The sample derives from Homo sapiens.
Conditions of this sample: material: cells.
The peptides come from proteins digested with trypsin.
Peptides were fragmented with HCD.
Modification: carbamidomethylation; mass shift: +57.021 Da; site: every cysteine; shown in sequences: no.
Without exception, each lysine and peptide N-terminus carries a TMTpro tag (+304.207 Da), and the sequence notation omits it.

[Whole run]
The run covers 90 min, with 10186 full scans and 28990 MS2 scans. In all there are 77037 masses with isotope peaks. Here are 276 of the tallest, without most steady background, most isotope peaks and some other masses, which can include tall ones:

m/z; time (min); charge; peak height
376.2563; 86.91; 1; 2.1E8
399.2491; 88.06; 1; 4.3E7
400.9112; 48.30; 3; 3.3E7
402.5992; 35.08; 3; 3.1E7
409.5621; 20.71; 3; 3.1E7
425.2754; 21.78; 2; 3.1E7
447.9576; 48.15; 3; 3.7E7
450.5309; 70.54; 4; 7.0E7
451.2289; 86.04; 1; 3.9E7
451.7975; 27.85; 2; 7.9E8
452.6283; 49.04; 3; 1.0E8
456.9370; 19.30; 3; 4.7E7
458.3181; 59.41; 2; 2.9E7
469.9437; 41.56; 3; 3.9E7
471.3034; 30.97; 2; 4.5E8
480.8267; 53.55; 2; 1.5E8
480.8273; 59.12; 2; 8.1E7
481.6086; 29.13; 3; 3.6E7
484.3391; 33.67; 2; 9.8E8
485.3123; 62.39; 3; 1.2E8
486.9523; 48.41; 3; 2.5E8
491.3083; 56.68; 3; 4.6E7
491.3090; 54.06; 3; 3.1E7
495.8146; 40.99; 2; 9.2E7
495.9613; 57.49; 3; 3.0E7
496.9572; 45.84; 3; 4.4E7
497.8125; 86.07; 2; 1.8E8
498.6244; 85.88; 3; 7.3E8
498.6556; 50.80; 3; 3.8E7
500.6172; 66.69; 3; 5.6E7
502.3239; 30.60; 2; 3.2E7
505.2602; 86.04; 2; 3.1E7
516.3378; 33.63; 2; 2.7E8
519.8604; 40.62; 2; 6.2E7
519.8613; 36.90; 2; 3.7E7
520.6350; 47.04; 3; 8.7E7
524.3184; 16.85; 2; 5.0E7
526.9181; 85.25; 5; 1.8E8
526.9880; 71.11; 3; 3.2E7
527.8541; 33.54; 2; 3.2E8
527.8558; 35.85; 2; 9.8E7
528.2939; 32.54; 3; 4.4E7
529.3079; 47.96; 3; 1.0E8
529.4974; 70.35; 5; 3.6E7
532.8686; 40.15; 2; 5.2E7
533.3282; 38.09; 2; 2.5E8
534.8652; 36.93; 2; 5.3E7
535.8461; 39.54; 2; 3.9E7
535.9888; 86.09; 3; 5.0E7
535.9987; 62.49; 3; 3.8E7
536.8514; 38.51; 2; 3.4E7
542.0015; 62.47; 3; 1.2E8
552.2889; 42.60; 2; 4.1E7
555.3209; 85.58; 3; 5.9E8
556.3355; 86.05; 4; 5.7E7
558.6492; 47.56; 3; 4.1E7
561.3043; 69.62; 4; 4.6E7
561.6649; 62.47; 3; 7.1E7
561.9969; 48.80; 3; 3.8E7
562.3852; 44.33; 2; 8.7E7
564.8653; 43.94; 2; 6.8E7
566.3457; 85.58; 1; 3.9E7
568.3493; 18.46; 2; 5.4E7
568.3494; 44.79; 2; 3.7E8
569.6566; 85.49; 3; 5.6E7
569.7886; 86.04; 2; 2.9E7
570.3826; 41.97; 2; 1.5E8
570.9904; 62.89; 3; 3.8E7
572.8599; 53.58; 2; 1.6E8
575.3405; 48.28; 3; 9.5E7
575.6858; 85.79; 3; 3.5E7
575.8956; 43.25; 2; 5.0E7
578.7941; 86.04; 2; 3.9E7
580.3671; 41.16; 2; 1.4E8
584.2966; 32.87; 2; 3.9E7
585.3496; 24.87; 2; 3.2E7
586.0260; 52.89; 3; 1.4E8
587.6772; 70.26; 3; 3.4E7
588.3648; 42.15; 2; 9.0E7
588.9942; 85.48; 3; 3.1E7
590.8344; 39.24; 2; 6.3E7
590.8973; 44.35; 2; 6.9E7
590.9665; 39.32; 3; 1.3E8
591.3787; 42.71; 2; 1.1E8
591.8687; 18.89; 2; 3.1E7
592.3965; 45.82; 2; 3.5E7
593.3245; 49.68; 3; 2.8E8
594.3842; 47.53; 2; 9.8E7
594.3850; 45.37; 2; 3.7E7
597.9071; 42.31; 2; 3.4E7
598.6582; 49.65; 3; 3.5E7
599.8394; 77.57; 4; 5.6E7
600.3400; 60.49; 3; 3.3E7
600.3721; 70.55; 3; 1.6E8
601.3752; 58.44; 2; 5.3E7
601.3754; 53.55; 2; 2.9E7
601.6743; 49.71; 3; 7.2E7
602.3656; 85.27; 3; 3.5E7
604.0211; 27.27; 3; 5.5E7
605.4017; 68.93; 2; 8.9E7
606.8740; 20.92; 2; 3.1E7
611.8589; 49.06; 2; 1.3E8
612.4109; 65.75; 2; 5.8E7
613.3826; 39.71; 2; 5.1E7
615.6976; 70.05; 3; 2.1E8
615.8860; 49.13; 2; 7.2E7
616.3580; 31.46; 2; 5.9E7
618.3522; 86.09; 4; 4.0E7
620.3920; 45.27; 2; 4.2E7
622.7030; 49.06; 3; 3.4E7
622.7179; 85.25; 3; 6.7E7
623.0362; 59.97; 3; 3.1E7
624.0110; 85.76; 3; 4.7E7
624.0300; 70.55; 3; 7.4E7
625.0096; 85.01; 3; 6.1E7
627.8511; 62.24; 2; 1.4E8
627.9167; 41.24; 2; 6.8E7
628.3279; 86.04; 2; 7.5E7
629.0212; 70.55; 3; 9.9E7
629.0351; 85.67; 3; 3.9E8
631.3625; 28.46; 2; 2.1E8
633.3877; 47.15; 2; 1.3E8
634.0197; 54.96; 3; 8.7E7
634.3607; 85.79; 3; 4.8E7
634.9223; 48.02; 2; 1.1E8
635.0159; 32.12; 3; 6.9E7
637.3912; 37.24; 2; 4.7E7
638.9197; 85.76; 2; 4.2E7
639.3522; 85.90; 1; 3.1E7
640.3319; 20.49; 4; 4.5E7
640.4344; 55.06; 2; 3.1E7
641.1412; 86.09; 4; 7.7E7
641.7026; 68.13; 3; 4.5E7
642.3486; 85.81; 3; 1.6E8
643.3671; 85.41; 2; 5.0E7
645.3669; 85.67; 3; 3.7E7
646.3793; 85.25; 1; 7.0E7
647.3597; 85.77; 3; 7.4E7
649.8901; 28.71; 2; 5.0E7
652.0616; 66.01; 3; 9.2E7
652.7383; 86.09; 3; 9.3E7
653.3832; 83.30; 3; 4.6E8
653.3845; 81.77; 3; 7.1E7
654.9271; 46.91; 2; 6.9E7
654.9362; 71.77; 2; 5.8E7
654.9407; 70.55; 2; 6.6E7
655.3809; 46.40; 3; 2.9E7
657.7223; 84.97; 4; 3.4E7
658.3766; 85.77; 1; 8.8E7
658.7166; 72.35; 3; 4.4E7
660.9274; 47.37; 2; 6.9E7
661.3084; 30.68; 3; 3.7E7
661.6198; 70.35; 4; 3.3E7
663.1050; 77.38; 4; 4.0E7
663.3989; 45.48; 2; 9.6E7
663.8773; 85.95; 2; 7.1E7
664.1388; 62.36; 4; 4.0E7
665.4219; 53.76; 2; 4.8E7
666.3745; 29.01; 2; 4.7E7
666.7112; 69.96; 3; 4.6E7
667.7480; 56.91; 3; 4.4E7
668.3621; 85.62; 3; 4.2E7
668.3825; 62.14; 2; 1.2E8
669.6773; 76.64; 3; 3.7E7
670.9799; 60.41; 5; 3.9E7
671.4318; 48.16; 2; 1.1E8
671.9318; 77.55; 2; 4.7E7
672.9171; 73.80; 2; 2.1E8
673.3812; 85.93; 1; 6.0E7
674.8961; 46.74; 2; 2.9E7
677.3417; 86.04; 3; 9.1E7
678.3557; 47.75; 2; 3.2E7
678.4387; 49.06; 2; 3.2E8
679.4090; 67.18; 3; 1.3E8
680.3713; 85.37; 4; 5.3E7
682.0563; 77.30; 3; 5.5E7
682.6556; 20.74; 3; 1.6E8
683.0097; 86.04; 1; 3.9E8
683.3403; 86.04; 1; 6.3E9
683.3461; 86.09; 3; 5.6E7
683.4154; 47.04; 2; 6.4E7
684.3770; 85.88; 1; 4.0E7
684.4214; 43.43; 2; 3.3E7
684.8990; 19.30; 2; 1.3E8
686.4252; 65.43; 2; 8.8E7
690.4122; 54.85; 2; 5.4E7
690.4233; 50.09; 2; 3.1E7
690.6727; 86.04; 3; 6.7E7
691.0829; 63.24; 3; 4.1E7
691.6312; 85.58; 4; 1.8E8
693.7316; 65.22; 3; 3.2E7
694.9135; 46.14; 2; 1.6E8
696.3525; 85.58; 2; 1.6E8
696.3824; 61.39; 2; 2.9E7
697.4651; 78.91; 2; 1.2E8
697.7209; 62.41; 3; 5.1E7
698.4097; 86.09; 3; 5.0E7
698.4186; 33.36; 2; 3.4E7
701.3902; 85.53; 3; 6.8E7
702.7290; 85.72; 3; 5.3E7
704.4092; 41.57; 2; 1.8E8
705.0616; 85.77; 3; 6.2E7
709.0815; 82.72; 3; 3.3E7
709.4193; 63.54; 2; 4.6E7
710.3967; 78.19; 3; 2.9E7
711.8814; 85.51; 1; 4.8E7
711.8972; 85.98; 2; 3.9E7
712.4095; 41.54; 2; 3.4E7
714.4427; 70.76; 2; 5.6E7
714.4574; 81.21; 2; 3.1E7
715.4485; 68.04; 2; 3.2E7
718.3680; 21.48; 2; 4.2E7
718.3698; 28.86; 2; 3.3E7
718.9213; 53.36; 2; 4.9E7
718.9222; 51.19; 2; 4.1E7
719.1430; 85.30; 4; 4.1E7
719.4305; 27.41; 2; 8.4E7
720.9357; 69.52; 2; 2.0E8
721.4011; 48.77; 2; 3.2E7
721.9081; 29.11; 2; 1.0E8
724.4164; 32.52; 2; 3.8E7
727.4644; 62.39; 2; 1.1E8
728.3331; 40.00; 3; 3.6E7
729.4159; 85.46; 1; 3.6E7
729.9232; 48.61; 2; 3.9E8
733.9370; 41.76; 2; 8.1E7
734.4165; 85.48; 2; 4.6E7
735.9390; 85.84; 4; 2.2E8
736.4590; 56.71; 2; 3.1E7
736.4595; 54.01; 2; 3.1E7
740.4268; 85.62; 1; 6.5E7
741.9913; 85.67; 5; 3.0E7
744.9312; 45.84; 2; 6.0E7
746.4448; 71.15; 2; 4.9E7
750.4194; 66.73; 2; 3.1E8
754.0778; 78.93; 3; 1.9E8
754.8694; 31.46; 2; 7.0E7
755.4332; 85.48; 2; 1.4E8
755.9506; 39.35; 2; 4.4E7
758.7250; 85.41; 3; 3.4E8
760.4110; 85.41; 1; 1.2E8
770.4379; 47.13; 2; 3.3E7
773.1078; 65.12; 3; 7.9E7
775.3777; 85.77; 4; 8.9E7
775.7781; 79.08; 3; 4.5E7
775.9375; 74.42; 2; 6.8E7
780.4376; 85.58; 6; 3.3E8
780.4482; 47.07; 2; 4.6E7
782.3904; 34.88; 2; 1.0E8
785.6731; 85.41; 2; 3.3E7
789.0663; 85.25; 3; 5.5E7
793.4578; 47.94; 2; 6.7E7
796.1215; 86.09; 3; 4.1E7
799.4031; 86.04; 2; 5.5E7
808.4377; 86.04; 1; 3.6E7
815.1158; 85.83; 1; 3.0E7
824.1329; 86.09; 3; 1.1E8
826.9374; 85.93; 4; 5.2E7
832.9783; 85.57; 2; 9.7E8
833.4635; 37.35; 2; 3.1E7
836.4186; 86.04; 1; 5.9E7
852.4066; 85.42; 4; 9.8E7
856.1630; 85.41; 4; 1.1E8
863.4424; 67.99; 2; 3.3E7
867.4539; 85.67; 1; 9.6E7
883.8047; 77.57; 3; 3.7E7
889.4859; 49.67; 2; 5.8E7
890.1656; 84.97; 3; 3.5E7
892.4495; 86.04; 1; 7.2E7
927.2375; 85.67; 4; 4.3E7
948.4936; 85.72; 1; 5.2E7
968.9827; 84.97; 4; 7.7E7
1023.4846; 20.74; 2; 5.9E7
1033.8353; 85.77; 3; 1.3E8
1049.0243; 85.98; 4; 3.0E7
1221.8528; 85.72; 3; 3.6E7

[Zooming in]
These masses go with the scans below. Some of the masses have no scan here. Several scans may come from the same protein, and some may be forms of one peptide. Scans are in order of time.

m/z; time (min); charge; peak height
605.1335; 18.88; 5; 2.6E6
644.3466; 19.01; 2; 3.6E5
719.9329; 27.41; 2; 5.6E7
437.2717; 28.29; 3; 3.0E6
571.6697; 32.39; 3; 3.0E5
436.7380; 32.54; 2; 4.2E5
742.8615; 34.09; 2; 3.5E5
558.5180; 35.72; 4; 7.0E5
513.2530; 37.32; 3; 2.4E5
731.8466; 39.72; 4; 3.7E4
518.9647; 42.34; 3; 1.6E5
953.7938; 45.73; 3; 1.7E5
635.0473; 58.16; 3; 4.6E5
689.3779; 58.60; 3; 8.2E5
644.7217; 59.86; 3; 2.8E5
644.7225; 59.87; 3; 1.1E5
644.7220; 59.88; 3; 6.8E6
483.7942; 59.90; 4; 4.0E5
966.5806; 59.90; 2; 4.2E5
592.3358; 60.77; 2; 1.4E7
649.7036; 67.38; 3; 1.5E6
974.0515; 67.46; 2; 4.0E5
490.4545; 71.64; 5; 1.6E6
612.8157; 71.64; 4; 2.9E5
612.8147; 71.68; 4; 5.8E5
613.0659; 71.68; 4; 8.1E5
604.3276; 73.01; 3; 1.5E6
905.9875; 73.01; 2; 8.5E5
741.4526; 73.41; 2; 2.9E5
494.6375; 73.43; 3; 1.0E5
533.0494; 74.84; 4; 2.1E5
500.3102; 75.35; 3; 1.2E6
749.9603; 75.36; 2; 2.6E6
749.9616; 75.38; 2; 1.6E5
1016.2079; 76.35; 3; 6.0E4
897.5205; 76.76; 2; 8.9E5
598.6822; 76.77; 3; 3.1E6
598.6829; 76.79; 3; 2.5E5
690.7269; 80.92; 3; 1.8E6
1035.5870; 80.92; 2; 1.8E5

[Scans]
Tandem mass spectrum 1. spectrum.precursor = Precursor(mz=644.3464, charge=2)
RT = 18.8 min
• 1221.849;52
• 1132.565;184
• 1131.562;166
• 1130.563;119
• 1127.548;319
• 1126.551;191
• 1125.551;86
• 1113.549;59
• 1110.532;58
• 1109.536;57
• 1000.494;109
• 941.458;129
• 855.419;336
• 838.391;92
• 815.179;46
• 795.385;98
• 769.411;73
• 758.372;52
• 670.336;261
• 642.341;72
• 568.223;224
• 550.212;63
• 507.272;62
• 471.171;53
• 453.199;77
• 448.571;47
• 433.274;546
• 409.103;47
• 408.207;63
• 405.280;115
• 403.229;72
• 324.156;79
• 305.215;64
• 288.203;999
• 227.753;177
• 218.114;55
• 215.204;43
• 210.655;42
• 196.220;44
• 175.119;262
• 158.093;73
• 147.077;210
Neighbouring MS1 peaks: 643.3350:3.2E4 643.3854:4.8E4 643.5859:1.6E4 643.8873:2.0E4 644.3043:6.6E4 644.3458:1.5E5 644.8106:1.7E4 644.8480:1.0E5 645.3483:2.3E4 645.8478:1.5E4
Sequence: QPPEEDLR (confidence 0.98)
Peak assignments: {"y1-NH3": 158.093, "y1": 175.119, "y2": 288.203, "cleaved tag": 305.215, "int PPE": 324.156, "y3": 403.229, "a1": 405.280, "b1": 433.274, "int PPEE": 453.199, "int PEED": 471.171, "int PPEED": 568.223, "y6": 758.372, "y7-NH3": 838.391, "y7": 855.419, "b6": 1000.494}

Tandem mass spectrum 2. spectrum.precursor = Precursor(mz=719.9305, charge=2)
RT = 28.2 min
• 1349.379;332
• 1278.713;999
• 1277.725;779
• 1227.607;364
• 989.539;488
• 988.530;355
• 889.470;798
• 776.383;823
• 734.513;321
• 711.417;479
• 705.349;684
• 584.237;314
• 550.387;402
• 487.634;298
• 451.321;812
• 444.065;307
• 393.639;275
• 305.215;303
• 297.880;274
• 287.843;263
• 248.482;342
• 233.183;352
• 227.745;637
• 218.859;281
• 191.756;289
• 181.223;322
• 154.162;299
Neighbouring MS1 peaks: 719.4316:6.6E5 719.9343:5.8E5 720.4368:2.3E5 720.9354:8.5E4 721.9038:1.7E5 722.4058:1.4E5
Sequence: NNGDAIVK (confidence 0.95)
Peak assignments: {"cleaved tag": 305.215, "y1": 451.321, "y2": 550.387, "b4": 705.349, "prec-NH3 2+": 711.417, "y4": 734.513, "b5": 776.383, "b6": 889.470, "b7": 988.530}

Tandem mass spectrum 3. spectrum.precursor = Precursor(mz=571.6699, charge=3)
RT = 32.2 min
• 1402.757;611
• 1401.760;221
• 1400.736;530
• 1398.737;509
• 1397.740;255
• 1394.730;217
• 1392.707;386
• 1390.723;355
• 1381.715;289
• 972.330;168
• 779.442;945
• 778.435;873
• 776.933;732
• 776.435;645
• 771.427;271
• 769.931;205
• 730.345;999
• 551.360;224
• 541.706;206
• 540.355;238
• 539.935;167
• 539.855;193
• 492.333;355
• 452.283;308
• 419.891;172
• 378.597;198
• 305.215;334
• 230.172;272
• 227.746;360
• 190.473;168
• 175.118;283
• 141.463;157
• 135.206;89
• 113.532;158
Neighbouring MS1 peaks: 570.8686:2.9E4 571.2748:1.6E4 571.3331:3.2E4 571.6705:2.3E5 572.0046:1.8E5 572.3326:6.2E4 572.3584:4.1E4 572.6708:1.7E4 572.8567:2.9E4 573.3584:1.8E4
Sequence: FVKPGAENSR (confidence 0.90)
Peak assignments: {"y1": 175.118, "cleaved tag": 305.215, "b1": 452.283, "b3 2+": 492.333, "b2": 551.360, "y7": 730.345, "b9 2+": 769.931}

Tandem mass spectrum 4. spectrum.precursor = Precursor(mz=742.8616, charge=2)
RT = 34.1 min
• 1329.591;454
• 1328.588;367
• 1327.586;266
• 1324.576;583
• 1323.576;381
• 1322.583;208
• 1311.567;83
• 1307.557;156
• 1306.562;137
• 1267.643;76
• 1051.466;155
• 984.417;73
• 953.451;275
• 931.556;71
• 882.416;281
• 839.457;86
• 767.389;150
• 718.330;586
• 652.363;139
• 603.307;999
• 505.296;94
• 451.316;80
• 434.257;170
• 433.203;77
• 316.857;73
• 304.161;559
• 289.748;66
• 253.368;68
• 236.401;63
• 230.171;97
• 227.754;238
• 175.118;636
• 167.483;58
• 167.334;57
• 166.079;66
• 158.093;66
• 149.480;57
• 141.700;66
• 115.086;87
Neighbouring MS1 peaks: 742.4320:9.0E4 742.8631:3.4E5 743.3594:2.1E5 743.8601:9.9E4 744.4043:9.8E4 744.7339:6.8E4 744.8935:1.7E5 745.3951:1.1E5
Sequence: EAFDDAVEER (confidence 0.99)
Peak assignments: {"y1-NH3": 158.093, "y1": 175.118, "y2": 304.161, "y3": 433.203, "b1": 434.257, "b2": 505.296, "y5": 603.307, "b3": 652.363, "y6": 718.330, "b4": 767.389, "b5": 882.416, "b6": 953.451, "y9": 1051.466}

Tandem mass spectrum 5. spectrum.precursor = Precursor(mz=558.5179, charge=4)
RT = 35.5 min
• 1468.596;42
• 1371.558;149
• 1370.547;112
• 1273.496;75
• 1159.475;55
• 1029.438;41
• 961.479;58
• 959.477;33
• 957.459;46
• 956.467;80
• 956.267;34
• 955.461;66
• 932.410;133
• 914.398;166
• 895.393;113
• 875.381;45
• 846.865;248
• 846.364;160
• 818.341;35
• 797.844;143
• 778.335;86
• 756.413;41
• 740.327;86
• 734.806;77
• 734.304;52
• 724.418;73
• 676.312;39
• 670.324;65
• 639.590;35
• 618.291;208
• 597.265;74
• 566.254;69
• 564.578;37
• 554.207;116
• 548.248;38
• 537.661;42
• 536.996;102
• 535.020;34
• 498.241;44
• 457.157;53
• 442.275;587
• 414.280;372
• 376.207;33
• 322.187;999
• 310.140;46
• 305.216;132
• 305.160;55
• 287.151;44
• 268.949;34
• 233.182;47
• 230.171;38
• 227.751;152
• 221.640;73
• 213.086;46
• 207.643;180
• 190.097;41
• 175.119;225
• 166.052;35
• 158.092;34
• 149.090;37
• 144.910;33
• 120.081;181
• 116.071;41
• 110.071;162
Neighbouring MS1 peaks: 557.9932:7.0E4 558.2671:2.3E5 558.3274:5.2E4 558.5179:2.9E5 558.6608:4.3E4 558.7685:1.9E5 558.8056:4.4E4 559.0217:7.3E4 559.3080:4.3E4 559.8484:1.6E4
Sequence: HPPDEDFRGPPDEDFR isolated at M+1 (confidence 0.99)
Peak assignments: {"immonium H": 110.071, "immonium F": 120.081, "y1-NH3": 158.092, "y1": 175.119, "int PD": 213.086, "b1 2+": 221.640, "y2-NH3": 305.160, "cleaved tag": 305.216, "int PPD": 310.140, "y2": 322.187, "b4 2+": 376.207, "a1": 414.280, "b1": 442.275, "int PDED": 457.157, "b6 2+": 498.241, "y4-H2O": 548.248, "int PPDED": 554.207, "y14 3+": 564.578, "y4": 566.254, "y10 2+": 618.291, "y12 2+": 740.327, "y6": 778.335, "y13 2+": 797.844, "y14 2+": 846.364, "y14 2+ isotope": 846.865, "y7": 875.381, "y8-H2O": 914.398, "y8": 932.410}

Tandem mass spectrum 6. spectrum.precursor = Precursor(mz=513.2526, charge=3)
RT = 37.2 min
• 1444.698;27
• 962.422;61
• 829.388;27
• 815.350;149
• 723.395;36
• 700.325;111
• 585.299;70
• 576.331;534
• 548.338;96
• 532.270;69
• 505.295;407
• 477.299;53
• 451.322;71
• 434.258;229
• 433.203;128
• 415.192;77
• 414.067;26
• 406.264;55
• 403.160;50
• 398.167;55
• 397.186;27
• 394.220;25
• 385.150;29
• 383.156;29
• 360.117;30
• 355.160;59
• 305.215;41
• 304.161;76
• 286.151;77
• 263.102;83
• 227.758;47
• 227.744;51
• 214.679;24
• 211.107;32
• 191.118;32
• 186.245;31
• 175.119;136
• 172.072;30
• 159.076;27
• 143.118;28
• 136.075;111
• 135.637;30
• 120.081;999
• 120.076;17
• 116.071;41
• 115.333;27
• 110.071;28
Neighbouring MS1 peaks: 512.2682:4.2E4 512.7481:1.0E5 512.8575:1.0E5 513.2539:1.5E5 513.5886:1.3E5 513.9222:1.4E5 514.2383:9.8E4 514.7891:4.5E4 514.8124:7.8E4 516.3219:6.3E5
Sequence: EAAFDD(-18.01)AVEER (confidence 0.35); alternatively EAAFDDAVE(-18.01)ER (confidence 0.30); alternatively EAAFDDAVEE(-18.01)R (confidence 0.05)
Positional isomers that this scan does not fully resolve.
Peak assignments, assuming the first: {"immonium F": 120.081, "y1": 175.119, "int FD": 263.102, "y2-H2O": 286.151, "y2": 304.161, "cleaved tag": 305.215, "int FDD(-18.01)": 360.117, "int DD(-18.01)AV": 383.156, "a1": 406.264, "y3-H2O": 415.192, "y3": 433.203, "b1": 434.258, "a2": 477.299, "b2": 505.295, "y4": 532.270, "a3": 548.338, "b3": 576.331, "y5-H2O": 585.299, "y6": 700.325, "b4": 723.395, "y7": 815.350, "y8": 962.422}

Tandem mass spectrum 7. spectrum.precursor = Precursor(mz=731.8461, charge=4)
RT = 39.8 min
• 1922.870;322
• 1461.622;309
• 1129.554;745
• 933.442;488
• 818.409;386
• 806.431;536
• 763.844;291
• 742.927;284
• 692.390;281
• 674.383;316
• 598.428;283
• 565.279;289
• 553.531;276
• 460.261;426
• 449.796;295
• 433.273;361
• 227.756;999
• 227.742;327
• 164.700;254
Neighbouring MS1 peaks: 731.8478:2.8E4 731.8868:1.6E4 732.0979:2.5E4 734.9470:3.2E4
Sequence: QSATNLESEEDSEAPVDSTLNNNR (confidence 0.90)
Peak assignments: {"b1": 433.273, "y10 2+": 565.279, "b4-H2O": 674.383, "b4": 692.390, "b5": 806.431, "y7": 818.409, "y8": 933.442, "y10": 1129.554}

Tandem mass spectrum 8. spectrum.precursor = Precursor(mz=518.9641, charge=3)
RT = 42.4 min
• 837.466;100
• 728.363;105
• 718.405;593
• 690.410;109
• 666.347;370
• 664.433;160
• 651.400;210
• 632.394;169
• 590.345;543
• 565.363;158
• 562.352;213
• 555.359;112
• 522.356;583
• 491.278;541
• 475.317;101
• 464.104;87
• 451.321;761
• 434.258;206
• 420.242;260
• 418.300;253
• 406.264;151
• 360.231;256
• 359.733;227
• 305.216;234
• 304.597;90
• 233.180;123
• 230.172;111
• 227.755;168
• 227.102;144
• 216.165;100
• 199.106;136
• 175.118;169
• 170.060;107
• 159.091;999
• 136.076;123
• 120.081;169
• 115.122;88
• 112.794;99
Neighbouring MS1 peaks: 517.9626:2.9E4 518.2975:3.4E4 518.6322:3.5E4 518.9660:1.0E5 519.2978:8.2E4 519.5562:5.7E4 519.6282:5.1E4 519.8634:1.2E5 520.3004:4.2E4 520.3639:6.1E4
Sequence: EGVQWEAK (confidence 0.99)
Peak assignments: {"immonium W": 159.091, "cleaved tag": 305.216, "a1": 406.264, "b1": 434.258, "y1": 451.321, "b2": 491.278, "y2": 522.356, "a3": 562.352, "b3": 590.345, "y3": 651.400, "a4": 690.410, "b4": 718.405}

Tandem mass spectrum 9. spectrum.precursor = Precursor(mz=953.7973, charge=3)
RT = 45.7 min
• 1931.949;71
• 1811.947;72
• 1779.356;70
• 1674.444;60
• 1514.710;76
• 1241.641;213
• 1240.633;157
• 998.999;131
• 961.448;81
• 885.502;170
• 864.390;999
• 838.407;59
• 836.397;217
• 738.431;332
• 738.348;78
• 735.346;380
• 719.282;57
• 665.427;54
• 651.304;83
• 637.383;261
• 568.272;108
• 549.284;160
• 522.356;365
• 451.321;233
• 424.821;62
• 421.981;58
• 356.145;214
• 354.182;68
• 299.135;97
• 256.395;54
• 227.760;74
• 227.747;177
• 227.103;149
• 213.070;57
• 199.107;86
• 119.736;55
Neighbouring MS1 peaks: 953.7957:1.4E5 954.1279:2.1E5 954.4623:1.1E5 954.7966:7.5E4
Sequence: EDGEEPPGTSQTSPEEFTDAK (confidence 0.99)
Peak assignments: {"int EP-CO": 199.107, "int EP": 227.103, "int EEP": 356.145, "y1": 451.321, "y2": 522.356, "b2": 549.284, "int PPGTSQ": 568.272, "y3": 637.383, "b4": 735.346, "y4": 738.431, "a5": 836.397, "b5": 864.390, "y5": 885.502, "b6": 961.448, "y8": 1240.633, "y8 isotope": 1241.641, "b12-H2O": 1514.710}

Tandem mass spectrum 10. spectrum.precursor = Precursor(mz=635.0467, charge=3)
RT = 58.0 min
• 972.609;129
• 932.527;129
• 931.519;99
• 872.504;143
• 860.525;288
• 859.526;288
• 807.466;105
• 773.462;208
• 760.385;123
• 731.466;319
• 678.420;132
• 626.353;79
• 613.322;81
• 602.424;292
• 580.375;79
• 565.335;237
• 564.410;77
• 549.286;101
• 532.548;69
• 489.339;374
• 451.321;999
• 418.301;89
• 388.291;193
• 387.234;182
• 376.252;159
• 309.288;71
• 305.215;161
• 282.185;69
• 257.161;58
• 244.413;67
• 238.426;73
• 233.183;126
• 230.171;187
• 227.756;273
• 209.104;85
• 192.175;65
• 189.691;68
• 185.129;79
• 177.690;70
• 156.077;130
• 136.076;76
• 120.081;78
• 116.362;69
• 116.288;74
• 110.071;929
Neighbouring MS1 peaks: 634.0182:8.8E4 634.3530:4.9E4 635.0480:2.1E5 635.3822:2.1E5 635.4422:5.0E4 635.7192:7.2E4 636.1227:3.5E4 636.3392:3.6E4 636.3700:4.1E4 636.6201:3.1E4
Sequence: AILEQISAHGQK (confidence 0.99)
Peak assignments: {"immonium H": 110.071, "int AH": 209.104, "cleaved tag": 305.215, "b1": 376.252, "y4 2+": 387.234, "y1": 451.321, "b2": 489.339, "b3": 602.424, "b4": 731.466, "y4": 773.462, "b5": 859.526, "b5 isotope": 860.525, "b6": 972.609}

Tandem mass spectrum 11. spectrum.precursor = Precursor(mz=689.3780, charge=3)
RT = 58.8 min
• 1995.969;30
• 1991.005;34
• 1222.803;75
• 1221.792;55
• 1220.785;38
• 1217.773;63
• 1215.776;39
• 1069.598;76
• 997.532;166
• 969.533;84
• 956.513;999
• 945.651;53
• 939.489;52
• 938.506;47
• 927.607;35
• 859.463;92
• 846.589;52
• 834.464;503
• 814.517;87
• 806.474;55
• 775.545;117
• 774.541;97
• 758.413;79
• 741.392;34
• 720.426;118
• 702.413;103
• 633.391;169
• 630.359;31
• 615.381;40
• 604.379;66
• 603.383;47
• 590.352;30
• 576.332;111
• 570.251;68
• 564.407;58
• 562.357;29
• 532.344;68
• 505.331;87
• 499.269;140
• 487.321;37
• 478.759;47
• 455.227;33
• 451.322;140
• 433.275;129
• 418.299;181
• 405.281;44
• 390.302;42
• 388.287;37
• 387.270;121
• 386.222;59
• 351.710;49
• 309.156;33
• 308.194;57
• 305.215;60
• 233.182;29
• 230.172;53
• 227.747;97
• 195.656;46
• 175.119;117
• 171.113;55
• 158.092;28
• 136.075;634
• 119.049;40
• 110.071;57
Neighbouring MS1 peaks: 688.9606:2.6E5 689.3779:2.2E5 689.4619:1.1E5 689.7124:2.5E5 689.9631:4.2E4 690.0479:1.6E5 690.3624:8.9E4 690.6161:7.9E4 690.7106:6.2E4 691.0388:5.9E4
Sequence: ISQSNYIPTQQDVLR (confidence 0.99)
Peak assignments: {"immonium Y": 136.075, "y1-NH3": 158.092, "y1": 175.119, "cleaved tag": 305.215, "y3": 387.270, "a1": 390.302, "b1": 418.299, "int PTQQ": 455.227, "y8 2+": 478.759, "b2-H2O": 487.321, "b2": 505.331, "int PTQQD": 570.251, "b3-H2O": 615.381, "y5": 630.359, "b3": 633.391, "b4-H2O": 702.413, "b4": 720.426, "y6-NH3": 741.392, "y6": 758.413, "a5": 806.474, "b5": 834.464, "y7": 859.463, "y8-H2O": 938.506, "y8-NH3": 939.489, "y8": 956.513, "a6": 969.533, "b6": 997.532, "y9": 1069.598}

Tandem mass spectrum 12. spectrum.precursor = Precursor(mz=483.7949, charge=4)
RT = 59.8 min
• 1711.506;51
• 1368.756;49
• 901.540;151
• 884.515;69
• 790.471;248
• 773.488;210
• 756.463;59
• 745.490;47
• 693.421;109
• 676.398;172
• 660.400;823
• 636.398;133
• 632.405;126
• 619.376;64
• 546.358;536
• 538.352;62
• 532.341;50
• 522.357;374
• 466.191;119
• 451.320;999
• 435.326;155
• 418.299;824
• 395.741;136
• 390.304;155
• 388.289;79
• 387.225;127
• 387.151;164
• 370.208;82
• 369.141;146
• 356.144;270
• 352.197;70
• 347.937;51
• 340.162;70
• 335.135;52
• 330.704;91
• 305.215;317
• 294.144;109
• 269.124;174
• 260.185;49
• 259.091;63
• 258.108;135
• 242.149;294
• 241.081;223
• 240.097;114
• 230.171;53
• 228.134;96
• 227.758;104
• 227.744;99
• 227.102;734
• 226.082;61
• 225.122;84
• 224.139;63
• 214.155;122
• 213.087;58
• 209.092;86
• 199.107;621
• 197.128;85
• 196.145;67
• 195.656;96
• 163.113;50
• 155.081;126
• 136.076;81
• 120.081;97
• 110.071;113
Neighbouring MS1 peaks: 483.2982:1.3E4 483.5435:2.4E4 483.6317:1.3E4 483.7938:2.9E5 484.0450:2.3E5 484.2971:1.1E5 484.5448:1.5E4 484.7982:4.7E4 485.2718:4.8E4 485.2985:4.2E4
Sequence: LQNLQLQPGNAK (confidence 0.99)
Peak assignments: {"int PG": 155.081, "int LQ-CO": 214.155, "int NL": 228.134, "int LQ": 242.149, "int PGN": 269.124, "cleaved tag": 305.215, "int PGNA": 340.162, "int QLQ": 370.208, "y5-NH3 2+": 387.225, "a1": 390.304, "y5 2+": 395.741, "b1": 418.299, "y1": 451.320, "y2": 522.357, "b2": 546.358, "y3-NH3": 619.376, "a3": 632.405, "y3": 636.398, "b3": 660.400, "y4-NH3": 676.398, "y4": 693.421, "a4": 745.490, "b4-NH3": 756.463, "b4": 773.488, "y5": 790.471, "b5-NH3": 884.515, "b5": 901.540}

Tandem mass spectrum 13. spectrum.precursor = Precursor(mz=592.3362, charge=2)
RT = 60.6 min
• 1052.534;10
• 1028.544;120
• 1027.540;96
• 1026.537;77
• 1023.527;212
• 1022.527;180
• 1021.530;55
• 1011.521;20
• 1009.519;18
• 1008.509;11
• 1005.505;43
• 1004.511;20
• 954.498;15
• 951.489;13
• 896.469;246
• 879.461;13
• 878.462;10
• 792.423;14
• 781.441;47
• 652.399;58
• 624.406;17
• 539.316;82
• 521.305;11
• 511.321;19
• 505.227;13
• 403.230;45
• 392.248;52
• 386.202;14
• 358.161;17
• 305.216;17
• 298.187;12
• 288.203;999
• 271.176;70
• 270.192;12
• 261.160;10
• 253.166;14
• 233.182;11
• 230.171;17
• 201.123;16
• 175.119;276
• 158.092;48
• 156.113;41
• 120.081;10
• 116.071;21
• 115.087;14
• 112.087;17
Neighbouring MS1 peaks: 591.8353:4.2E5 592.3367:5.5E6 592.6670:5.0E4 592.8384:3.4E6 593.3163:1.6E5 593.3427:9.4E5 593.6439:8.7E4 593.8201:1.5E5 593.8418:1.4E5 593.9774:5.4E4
Sequence: SFLEDIR (confidence 0.99)
Peak assignments: {"immonium R-NH3": 112.087, "immonium F": 120.081, "y1-NH3": 158.092, "y1": 175.119, "int FL": 261.160, "y2-H2O": 270.192, "y2-NH3": 271.176, "y2": 288.203, "cleaved tag": 305.216, "int LED": 358.161, "y3-NH3": 386.202, "b1": 392.248, "y3": 403.230, "int FLED": 505.227, "a2": 511.321, "b2-H2O": 521.305, "b2": 539.316, "a3": 624.406, "b3": 652.399, "b4": 781.441, "y6": 792.423, "b5-H2O": 878.462, "b5": 896.469}

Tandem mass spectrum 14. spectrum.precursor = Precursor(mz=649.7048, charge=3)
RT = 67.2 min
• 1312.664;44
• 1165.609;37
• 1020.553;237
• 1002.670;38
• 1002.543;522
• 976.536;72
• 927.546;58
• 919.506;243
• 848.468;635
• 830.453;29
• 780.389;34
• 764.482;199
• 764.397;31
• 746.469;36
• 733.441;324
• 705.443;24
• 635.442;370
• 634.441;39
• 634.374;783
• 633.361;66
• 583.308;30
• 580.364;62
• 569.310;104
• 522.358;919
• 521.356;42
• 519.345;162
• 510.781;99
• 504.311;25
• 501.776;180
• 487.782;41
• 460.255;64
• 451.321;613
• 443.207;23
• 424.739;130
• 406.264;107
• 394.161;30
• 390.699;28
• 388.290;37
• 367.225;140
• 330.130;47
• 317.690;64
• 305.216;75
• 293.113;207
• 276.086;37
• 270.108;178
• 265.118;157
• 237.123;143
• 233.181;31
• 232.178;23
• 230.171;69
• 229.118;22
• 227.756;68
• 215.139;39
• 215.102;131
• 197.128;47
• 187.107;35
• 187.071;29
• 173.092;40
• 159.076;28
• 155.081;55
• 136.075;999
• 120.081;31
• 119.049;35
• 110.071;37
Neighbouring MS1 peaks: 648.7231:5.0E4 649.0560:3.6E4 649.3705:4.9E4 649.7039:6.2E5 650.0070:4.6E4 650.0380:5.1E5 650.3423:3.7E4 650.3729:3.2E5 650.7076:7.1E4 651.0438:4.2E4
Sequence: TLDVDATYEIAK (confidence 0.99)
Peak assignments: {"immonium Y": 136.075, "int AT-H2O": 155.081, "int DA-CO": 159.076, "int AT": 173.092, "int DA": 187.071, "int DV-CO": 187.107, "int DV": 215.102, "int LD": 229.118, "int TY-CO": 237.123, "int TY": 265.118, "int YE": 293.113, "cleaved tag": 305.216, "int DVD": 330.130, "int TYE": 394.161, "b1": 406.264, "y1": 451.321, "b2": 519.345, "y2": 522.358, "b3": 634.374, "y3": 635.442, "a4": 705.443, "b4": 733.441, "y4-H2O": 746.469, "y4": 764.482, "b5-H2O": 830.453, "b5": 848.468, "b6": 919.506, "y5": 927.546, "b7-H2O": 1002.543, "b7": 1020.553, "b8-H2O": 1165.609, "b9": 1312.664}

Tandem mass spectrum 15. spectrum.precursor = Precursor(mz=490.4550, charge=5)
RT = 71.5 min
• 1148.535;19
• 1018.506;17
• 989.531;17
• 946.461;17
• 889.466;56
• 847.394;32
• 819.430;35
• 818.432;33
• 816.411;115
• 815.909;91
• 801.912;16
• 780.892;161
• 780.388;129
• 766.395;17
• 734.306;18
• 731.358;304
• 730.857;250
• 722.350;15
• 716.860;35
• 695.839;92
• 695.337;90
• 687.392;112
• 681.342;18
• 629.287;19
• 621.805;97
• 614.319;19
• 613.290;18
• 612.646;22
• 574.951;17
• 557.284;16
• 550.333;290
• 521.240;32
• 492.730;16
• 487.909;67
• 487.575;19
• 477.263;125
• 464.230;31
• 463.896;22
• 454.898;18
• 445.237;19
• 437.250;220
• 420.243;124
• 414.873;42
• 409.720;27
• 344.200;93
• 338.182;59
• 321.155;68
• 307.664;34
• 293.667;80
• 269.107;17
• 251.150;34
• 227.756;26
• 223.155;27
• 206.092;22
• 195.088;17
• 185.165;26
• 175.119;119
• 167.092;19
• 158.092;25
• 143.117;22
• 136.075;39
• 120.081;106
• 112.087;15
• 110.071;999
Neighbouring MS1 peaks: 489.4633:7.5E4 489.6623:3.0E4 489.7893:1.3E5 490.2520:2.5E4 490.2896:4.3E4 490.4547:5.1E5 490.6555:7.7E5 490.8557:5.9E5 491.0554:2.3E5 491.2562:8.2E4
Sequence: DGHLDRDEFAVAMHLVYR (confidence 0.99)
Peak assignments: {"immonium H": 110.071, "immonium R-NH3": 112.087, "immonium F": 120.081, "immonium Y": 136.075, "y1-NH3": 158.092, "int GH-CO": 167.092, "y1": 175.119, "int GH": 195.088, "int HL-CO": 223.155, "int HL": 251.150, "int MH": 269.107, "b3 2+": 307.664, "y2-NH3": 321.155, "y2": 338.182, "y5 2+": 344.200, "y6 2+": 409.720, "b8 3+": 414.873, "b1": 420.243, "y3": 437.250, "y7 2+": 445.237, "b9 3+": 463.896, "b9 3+ isotope": 464.230, "b2": 477.263, "b10 3+": 487.575, "y4": 550.333, "b7 2+": 557.284, "b8-NH3 2+": 613.290, "b3": 614.319, "b8 2+": 621.805, "y5": 687.392, "b9 2+": 695.337, "b9 2+ isotope": 695.839, "y12-H2O 2+": 716.860, "b10-NH3 2+": 722.350, "b10 2+": 730.857, "b10 2+ isotope": 731.358, "b11 2+": 780.388, "b11 2+ isotope": 780.892, "b12 2+": 815.909, "b12 2+ isotope": 816.411, "y6": 818.432, "y6 isotope": 819.430, "y7": 889.466}

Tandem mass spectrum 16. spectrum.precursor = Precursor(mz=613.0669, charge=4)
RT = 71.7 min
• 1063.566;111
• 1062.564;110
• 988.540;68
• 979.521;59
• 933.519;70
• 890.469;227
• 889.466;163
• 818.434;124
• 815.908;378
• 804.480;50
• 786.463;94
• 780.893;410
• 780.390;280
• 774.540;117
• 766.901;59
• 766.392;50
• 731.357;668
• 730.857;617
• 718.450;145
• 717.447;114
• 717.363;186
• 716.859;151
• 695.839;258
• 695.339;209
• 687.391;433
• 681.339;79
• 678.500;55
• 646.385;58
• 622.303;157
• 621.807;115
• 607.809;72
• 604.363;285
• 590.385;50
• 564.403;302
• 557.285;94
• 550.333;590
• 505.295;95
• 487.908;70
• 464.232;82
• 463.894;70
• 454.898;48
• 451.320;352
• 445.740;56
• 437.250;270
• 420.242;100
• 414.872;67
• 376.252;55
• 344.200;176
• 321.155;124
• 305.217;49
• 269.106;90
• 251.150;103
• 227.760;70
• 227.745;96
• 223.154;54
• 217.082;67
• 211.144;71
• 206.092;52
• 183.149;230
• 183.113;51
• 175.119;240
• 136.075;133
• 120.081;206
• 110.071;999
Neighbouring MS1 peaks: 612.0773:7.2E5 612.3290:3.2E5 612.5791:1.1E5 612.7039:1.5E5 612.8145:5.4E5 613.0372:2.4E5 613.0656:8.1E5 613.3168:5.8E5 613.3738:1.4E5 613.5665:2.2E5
Sequence: DGHLDRDEFAVAMHLVYR isolated at M+1 (confidence 0.99)
Peak assignments: {"immonium H": 110.071, "immonium F": 120.081, "immonium Y": 136.075, "y1": 175.119, "int HL-CO": 223.154, "int HL": 251.150, "int MH": 269.106, "y2-NH3": 321.155, "y5 2+": 344.200, "b8 3+": 414.872, "b1": 420.242, "y3": 437.250, "b9 3+": 463.894, "b9 3+ isotope": 464.232, "y4": 550.333, "b7 2+": 557.285, "b8 2+": 621.807, "b8 2+ isotope": 622.303, "y5": 687.391, "b9 2+": 695.339, "b9 2+ isotope": 695.839, "y12-H2O 2+": 716.859, "y12-H2O 2+ isotope": 717.363, "b10 2+": 730.857, "b10 2+ isotope": 731.357, "b11 2+": 780.390, "b11 2+ isotope": 780.893, "b12 2+": 815.908, "y6": 818.434, "y7": 889.466, "y7 isotope": 890.469, "y8": 988.540}

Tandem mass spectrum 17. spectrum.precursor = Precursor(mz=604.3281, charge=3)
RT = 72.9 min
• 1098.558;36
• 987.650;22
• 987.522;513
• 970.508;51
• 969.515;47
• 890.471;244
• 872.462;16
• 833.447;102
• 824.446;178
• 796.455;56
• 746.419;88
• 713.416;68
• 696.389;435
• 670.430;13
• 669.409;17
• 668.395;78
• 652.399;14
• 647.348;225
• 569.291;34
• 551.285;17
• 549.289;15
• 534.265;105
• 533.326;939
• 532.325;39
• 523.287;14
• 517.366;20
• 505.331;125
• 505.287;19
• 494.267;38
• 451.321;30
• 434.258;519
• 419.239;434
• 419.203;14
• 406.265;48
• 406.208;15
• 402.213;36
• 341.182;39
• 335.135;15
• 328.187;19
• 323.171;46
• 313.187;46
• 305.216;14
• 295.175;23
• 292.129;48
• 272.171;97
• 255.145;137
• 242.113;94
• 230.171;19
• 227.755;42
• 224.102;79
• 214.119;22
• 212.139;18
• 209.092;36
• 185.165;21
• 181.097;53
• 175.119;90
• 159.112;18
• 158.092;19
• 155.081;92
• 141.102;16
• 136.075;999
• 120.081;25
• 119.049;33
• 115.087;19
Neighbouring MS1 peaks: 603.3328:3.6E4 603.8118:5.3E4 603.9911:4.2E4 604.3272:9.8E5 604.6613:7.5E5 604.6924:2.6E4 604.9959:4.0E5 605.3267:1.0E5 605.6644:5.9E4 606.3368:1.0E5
Sequence: EVYQPGSVLDFPR (confidence 0.99)
Peak assignments: {"immonium F": 120.081, "immonium Y": 136.075, "int PG": 155.081, "y1-NH3": 158.092, "y1": 175.119, "int PGS-H2O": 224.102, "int PGS": 242.113, "y2-NH3": 255.145, "y2": 272.171, "int YQ": 292.129, "cleaved tag": 305.216, "int VLD": 328.187, "int PGSV": 341.182, "y3-NH3": 402.213, "a1": 406.265, "y3": 419.239, "b1": 434.258, "y9 2+": 494.267, "a2": 505.331, "b2": 533.326, "y4": 534.265, "y10-H2O 2+": 549.289, "int PGSVLD": 569.291, "y5": 647.348, "a3": 668.395, "b3": 696.389, "y6": 746.419, "a4": 796.455, "b4": 824.446, "y7": 833.447, "y8-H2O": 872.462, "y8": 890.471, "y9-H2O": 969.515, "y9-NH3": 970.508, "y9": 987.522, "y10-NH3": 1098.558}

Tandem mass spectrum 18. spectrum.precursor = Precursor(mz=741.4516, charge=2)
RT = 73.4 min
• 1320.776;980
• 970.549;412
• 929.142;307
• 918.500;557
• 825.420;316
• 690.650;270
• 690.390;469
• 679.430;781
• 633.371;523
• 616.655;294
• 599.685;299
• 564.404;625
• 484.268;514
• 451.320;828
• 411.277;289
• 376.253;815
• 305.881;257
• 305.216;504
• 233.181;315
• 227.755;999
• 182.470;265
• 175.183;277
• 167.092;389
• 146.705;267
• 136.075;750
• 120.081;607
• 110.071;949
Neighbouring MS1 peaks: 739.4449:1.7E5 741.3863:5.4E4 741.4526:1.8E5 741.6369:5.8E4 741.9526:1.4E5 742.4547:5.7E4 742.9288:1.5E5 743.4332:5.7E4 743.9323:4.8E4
Sequence: AWAGIDLK (confidence 0.99)
Peak assignments: {"cleaved tag": 305.216, "b1": 376.253, "y1": 451.320, "y2": 564.404, "b3": 633.371, "y3": 679.430, "b4": 690.390, "b6": 918.500}

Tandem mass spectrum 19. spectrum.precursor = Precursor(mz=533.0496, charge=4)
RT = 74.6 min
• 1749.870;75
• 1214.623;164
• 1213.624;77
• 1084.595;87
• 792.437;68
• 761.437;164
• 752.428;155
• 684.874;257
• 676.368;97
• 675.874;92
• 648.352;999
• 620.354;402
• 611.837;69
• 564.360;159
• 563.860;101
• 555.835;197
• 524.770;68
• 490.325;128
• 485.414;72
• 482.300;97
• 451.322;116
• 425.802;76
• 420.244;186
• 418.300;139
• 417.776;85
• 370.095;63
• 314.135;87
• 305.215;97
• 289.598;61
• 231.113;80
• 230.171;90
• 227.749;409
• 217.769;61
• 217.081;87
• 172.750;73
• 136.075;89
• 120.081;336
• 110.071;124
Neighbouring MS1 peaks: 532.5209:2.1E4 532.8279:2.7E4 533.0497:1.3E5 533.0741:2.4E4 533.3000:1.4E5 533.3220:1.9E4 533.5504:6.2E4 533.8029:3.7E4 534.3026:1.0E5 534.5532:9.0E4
Sequence: LDDIEEFENIRK (confidence 0.99)
Peak assignments: {"immonium F": 120.081, "cleaved tag": 305.215, "y4 2+": 417.776, "b1": 418.300, "y1": 451.322, "y5 2+": 482.300, "y6 2+": 555.835, "y7-NH3 2+": 611.837, "y7 2+": 620.354, "b3": 648.352, "y8-H2O 2+": 675.874, "y8-NH3 2+": 676.368, "y8 2+": 684.874, "b4": 761.437}

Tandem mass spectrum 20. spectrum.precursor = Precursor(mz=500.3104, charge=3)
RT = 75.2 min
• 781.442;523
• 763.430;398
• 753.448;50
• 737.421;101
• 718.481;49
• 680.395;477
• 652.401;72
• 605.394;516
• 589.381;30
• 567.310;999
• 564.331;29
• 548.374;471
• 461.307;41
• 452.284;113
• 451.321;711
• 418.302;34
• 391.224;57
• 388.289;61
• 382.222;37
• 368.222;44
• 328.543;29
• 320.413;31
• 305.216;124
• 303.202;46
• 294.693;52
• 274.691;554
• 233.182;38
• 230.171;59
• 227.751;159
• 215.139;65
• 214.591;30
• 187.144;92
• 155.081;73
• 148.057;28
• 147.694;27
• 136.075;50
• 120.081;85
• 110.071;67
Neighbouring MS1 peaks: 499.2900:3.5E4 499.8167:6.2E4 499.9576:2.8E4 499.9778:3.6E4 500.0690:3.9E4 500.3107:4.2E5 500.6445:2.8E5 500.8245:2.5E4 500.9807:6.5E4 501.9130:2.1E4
Sequence: FDITIGPK (confidence 0.99)
Peak assignments: {"immonium F": 120.081, "int GP": 155.081, "int IT-CO": 187.144, "int IT": 215.139, "y2 2+": 274.691, "y3 2+": 303.202, "cleaved tag": 305.216, "y1": 451.321, "b1": 452.284, "y2": 548.374, "b2": 567.310, "y3": 605.394, "a3": 652.401, "b3": 680.395, "y4": 718.481, "a4": 753.448, "b4-H2O": 763.430, "b4": 781.442}

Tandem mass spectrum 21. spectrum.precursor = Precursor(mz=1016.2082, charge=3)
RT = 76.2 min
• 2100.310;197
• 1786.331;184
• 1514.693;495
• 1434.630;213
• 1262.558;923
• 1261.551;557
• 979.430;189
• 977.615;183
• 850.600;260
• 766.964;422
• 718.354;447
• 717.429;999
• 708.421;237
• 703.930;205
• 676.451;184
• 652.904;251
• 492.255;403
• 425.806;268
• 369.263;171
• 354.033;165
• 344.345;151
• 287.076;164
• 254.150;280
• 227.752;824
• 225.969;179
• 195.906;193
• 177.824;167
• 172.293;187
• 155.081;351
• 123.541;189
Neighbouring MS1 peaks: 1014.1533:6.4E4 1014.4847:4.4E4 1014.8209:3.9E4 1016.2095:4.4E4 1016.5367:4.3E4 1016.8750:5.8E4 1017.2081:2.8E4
Sequence: KIPLEDEVPGVPGEMEPEPGYR (confidence 0.90)
Peak assignments: {"int PG": 155.081, "int VPG": 254.150, "b1 2+": 369.263, "b2 2+": 425.806, "y4": 492.255, "b6 2+": 652.904, "b7-H2O 2+": 708.421, "b7 2+": 717.429, "y6": 718.354, "b8 2+": 766.964, "b2": 850.600, "y11": 1261.551, "y14": 1514.693}

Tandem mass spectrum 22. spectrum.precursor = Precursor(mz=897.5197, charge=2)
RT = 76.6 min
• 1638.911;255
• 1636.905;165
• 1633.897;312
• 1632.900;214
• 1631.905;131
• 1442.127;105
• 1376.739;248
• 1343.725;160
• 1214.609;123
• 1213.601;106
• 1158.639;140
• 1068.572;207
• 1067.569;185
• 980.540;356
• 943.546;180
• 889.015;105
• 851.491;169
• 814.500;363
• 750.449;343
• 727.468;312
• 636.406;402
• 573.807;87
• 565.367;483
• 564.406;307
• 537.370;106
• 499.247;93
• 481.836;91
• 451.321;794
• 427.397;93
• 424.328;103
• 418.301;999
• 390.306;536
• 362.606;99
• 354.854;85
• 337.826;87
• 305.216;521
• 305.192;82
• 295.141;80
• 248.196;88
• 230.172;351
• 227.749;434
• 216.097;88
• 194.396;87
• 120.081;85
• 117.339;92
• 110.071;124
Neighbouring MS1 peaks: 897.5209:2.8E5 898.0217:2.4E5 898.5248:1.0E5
Sequence: IFANTESYLK (confidence 0.99)
Peak assignments: {"immonium F": 120.081, "int NT": 216.097, "cleaved tag": 305.216, "a1": 390.306, "b1": 418.301, "y1": 451.321, "a2": 537.370, "y2": 564.406, "b2": 565.367, "b3": 636.406, "y3": 727.468, "b4": 750.449, "y4": 814.500, "b5": 851.491, "prec-NH3 2+": 889.015, "y5": 943.546, "b6": 980.540, "b7": 1067.569, "b7 isotope": 1068.572, "y7": 1158.639, "b8-NH3": 1213.601, "b8-NH3 isotope": 1214.609, "b9": 1343.725, "y9": 1376.739}

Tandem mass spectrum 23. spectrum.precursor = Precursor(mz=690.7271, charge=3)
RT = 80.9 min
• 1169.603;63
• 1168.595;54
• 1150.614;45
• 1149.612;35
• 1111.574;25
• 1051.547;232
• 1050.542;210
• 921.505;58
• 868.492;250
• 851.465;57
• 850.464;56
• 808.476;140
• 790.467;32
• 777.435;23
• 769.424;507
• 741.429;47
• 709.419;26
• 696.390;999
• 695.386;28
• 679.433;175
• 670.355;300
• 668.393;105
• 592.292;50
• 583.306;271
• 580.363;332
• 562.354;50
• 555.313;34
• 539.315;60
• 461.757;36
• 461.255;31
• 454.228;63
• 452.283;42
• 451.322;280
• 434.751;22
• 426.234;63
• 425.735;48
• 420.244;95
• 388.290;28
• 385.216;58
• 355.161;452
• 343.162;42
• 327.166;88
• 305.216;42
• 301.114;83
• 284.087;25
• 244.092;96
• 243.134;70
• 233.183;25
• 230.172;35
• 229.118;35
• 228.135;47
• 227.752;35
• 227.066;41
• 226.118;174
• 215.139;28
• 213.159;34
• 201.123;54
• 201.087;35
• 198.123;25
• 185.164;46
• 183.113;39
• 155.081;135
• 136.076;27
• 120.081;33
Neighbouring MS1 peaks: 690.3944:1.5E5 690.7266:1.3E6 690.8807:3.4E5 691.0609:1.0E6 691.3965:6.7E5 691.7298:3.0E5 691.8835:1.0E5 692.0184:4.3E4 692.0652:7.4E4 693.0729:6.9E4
Sequence: DYIPGAEVLEVEK (confidence 0.99)
Peak assignments: {"immonium Y": 136.076, "int PG": 155.081, "int VL-CO": 185.164, "int AE": 201.087, "int EV-CO": 201.123, "int VL": 213.159, "int LE-CO": 215.139, "int PGA": 226.118, "int EV": 229.118, "int LE": 243.134, "cleaved tag": 305.216, "int PGAE": 355.161, "b1": 420.244, "y1": 451.322, "y5-H2O 2+": 452.283, "int PGAEV": 454.228, "a2": 555.313, "y2-H2O": 562.354, "y2": 580.363, "b2": 583.306, "a3": 668.393, "y3": 679.433, "b3": 696.390, "y4-H2O": 790.467, "y4": 808.476, "b5": 850.464, "b5 isotope": 851.465, "b6": 921.505, "b7": 1050.542, "b7 isotope": 1051.547, "b8": 1149.612, "b8 isotope": 1150.614}

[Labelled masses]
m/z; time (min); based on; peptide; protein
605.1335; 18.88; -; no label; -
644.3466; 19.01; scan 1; QPPEEDLR; RBM12B
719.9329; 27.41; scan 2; NNGDAIVK; RBM12B
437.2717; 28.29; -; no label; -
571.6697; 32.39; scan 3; FVKPGAENSR; SCP2
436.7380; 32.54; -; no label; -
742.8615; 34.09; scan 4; EAFDDAVEER; a variant or close relative of RBBP4
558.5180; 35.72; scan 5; HPPDEDFRGPPDEDFR isolated at M+1; RBM12B
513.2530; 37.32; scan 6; EAAFDD(-18.01)AVEER (only a guess); RBBP4, if the peptide is right
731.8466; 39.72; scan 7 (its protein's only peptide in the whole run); QSATNLESEEDSEAPVDSTLNNNR; QSER1 (rests on one peptide)
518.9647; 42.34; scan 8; EGVQWEAK; CHD3
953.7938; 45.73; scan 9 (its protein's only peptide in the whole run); EDGEEPPGTSQTSPEEFTDAK; UTP25 (rests on one peptide)
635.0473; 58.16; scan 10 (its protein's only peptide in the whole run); AILEQISAHGQK; FAM83H (rests on one peptide)
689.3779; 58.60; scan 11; ISQSNYIPTQQDVLR; GNAI3
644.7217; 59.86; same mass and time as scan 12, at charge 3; LQNLQLQPGNAK; SCP2
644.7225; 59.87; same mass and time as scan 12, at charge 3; LQNLQLQPGNAK; SCP2
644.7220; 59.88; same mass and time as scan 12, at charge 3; LQNLQLQPGNAK; SCP2
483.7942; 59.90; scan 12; LQNLQLQPGNAK; SCP2
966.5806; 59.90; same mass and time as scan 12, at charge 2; LQNLQLQPGNAK; SCP2
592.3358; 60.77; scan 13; SFLEDIR; PGD
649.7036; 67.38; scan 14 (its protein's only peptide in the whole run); TLDVDATYEIAK; LIG1 (rests on one peptide)
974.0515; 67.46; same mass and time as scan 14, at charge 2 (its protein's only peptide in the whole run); TLDVDATYEIAK; LIG1 (rests on one peptide)
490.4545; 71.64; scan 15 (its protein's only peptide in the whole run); DGHLDRDEFAVAMHLVYR; EPS15L1 (rests on one peptide)
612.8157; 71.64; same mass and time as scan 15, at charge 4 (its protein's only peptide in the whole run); DGHLDRDEFAVAMHLVYR; EPS15L1 (rests on one peptide)
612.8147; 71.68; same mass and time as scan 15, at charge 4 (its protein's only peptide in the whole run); DGHLDRDEFAVAMHLVYR; EPS15L1 (rests on one peptide)
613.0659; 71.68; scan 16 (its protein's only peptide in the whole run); DGHLDRDEFAVAMHLVYR isolated at M+1; EPS15L1 (rests on one peptide)
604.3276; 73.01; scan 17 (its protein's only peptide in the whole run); EVYQPGSVLDFPR; GNL1 (rests on one peptide)
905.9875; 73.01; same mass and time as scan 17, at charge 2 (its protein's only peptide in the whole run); EVYQPGSVLDFPR; GNL1 (rests on one peptide)
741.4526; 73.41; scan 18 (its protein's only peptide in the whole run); AWAGIDLK; SPINT1 (rests on one peptide)
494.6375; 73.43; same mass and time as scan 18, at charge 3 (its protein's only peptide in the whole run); AWAGIDLK; SPINT1 (rests on one peptide)
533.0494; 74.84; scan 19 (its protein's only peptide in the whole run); LDDIEEFENIRK; CDC26 (rests on one peptide)
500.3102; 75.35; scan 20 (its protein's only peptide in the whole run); FDITIGPK; AP3M1 (rests on one peptide)
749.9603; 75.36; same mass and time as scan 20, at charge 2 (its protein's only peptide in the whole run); FDITIGPK; AP3M1 (rests on one peptide)
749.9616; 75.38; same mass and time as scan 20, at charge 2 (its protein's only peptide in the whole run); FDITIGPK; AP3M1 (rests on one peptide)
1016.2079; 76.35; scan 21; KIPLEDEVPGVPGEMEPEPGYR; CHD3
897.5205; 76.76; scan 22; IFANTESYLK; NCBP1
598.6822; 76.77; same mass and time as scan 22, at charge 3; IFANTESYLK; NCBP1
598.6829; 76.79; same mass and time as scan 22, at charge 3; IFANTESYLK; NCBP1
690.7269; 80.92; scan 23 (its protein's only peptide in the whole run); DYIPGAEVLEVEK; SDAD1 (rests on one peptide)
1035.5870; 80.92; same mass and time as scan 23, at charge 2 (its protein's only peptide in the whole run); DYIPGAEVLEVEK; SDAD1 (rests on one peptide)

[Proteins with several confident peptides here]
- Scans 1, 2 and 5: 3 peptides of RNA-binding protein 12B (RBM12B, Q8IXT5). These scans cover residues 193-200, 653-660 and 805-820 of its 1001 residues.
- Scans 3 and 12: 2 peptides of Sterol carrier protein 2 (SCP2, P22307). These scans cover residues 24-33 and 535-546 of its 547 residues.
- Scans 8 and 21: 2 peptides of Chromodomain-helicase-DNA-binding protein 3 (CHD3, Q12873). These scans cover residues 426-433 and 1614-1635 of its 2000 residues.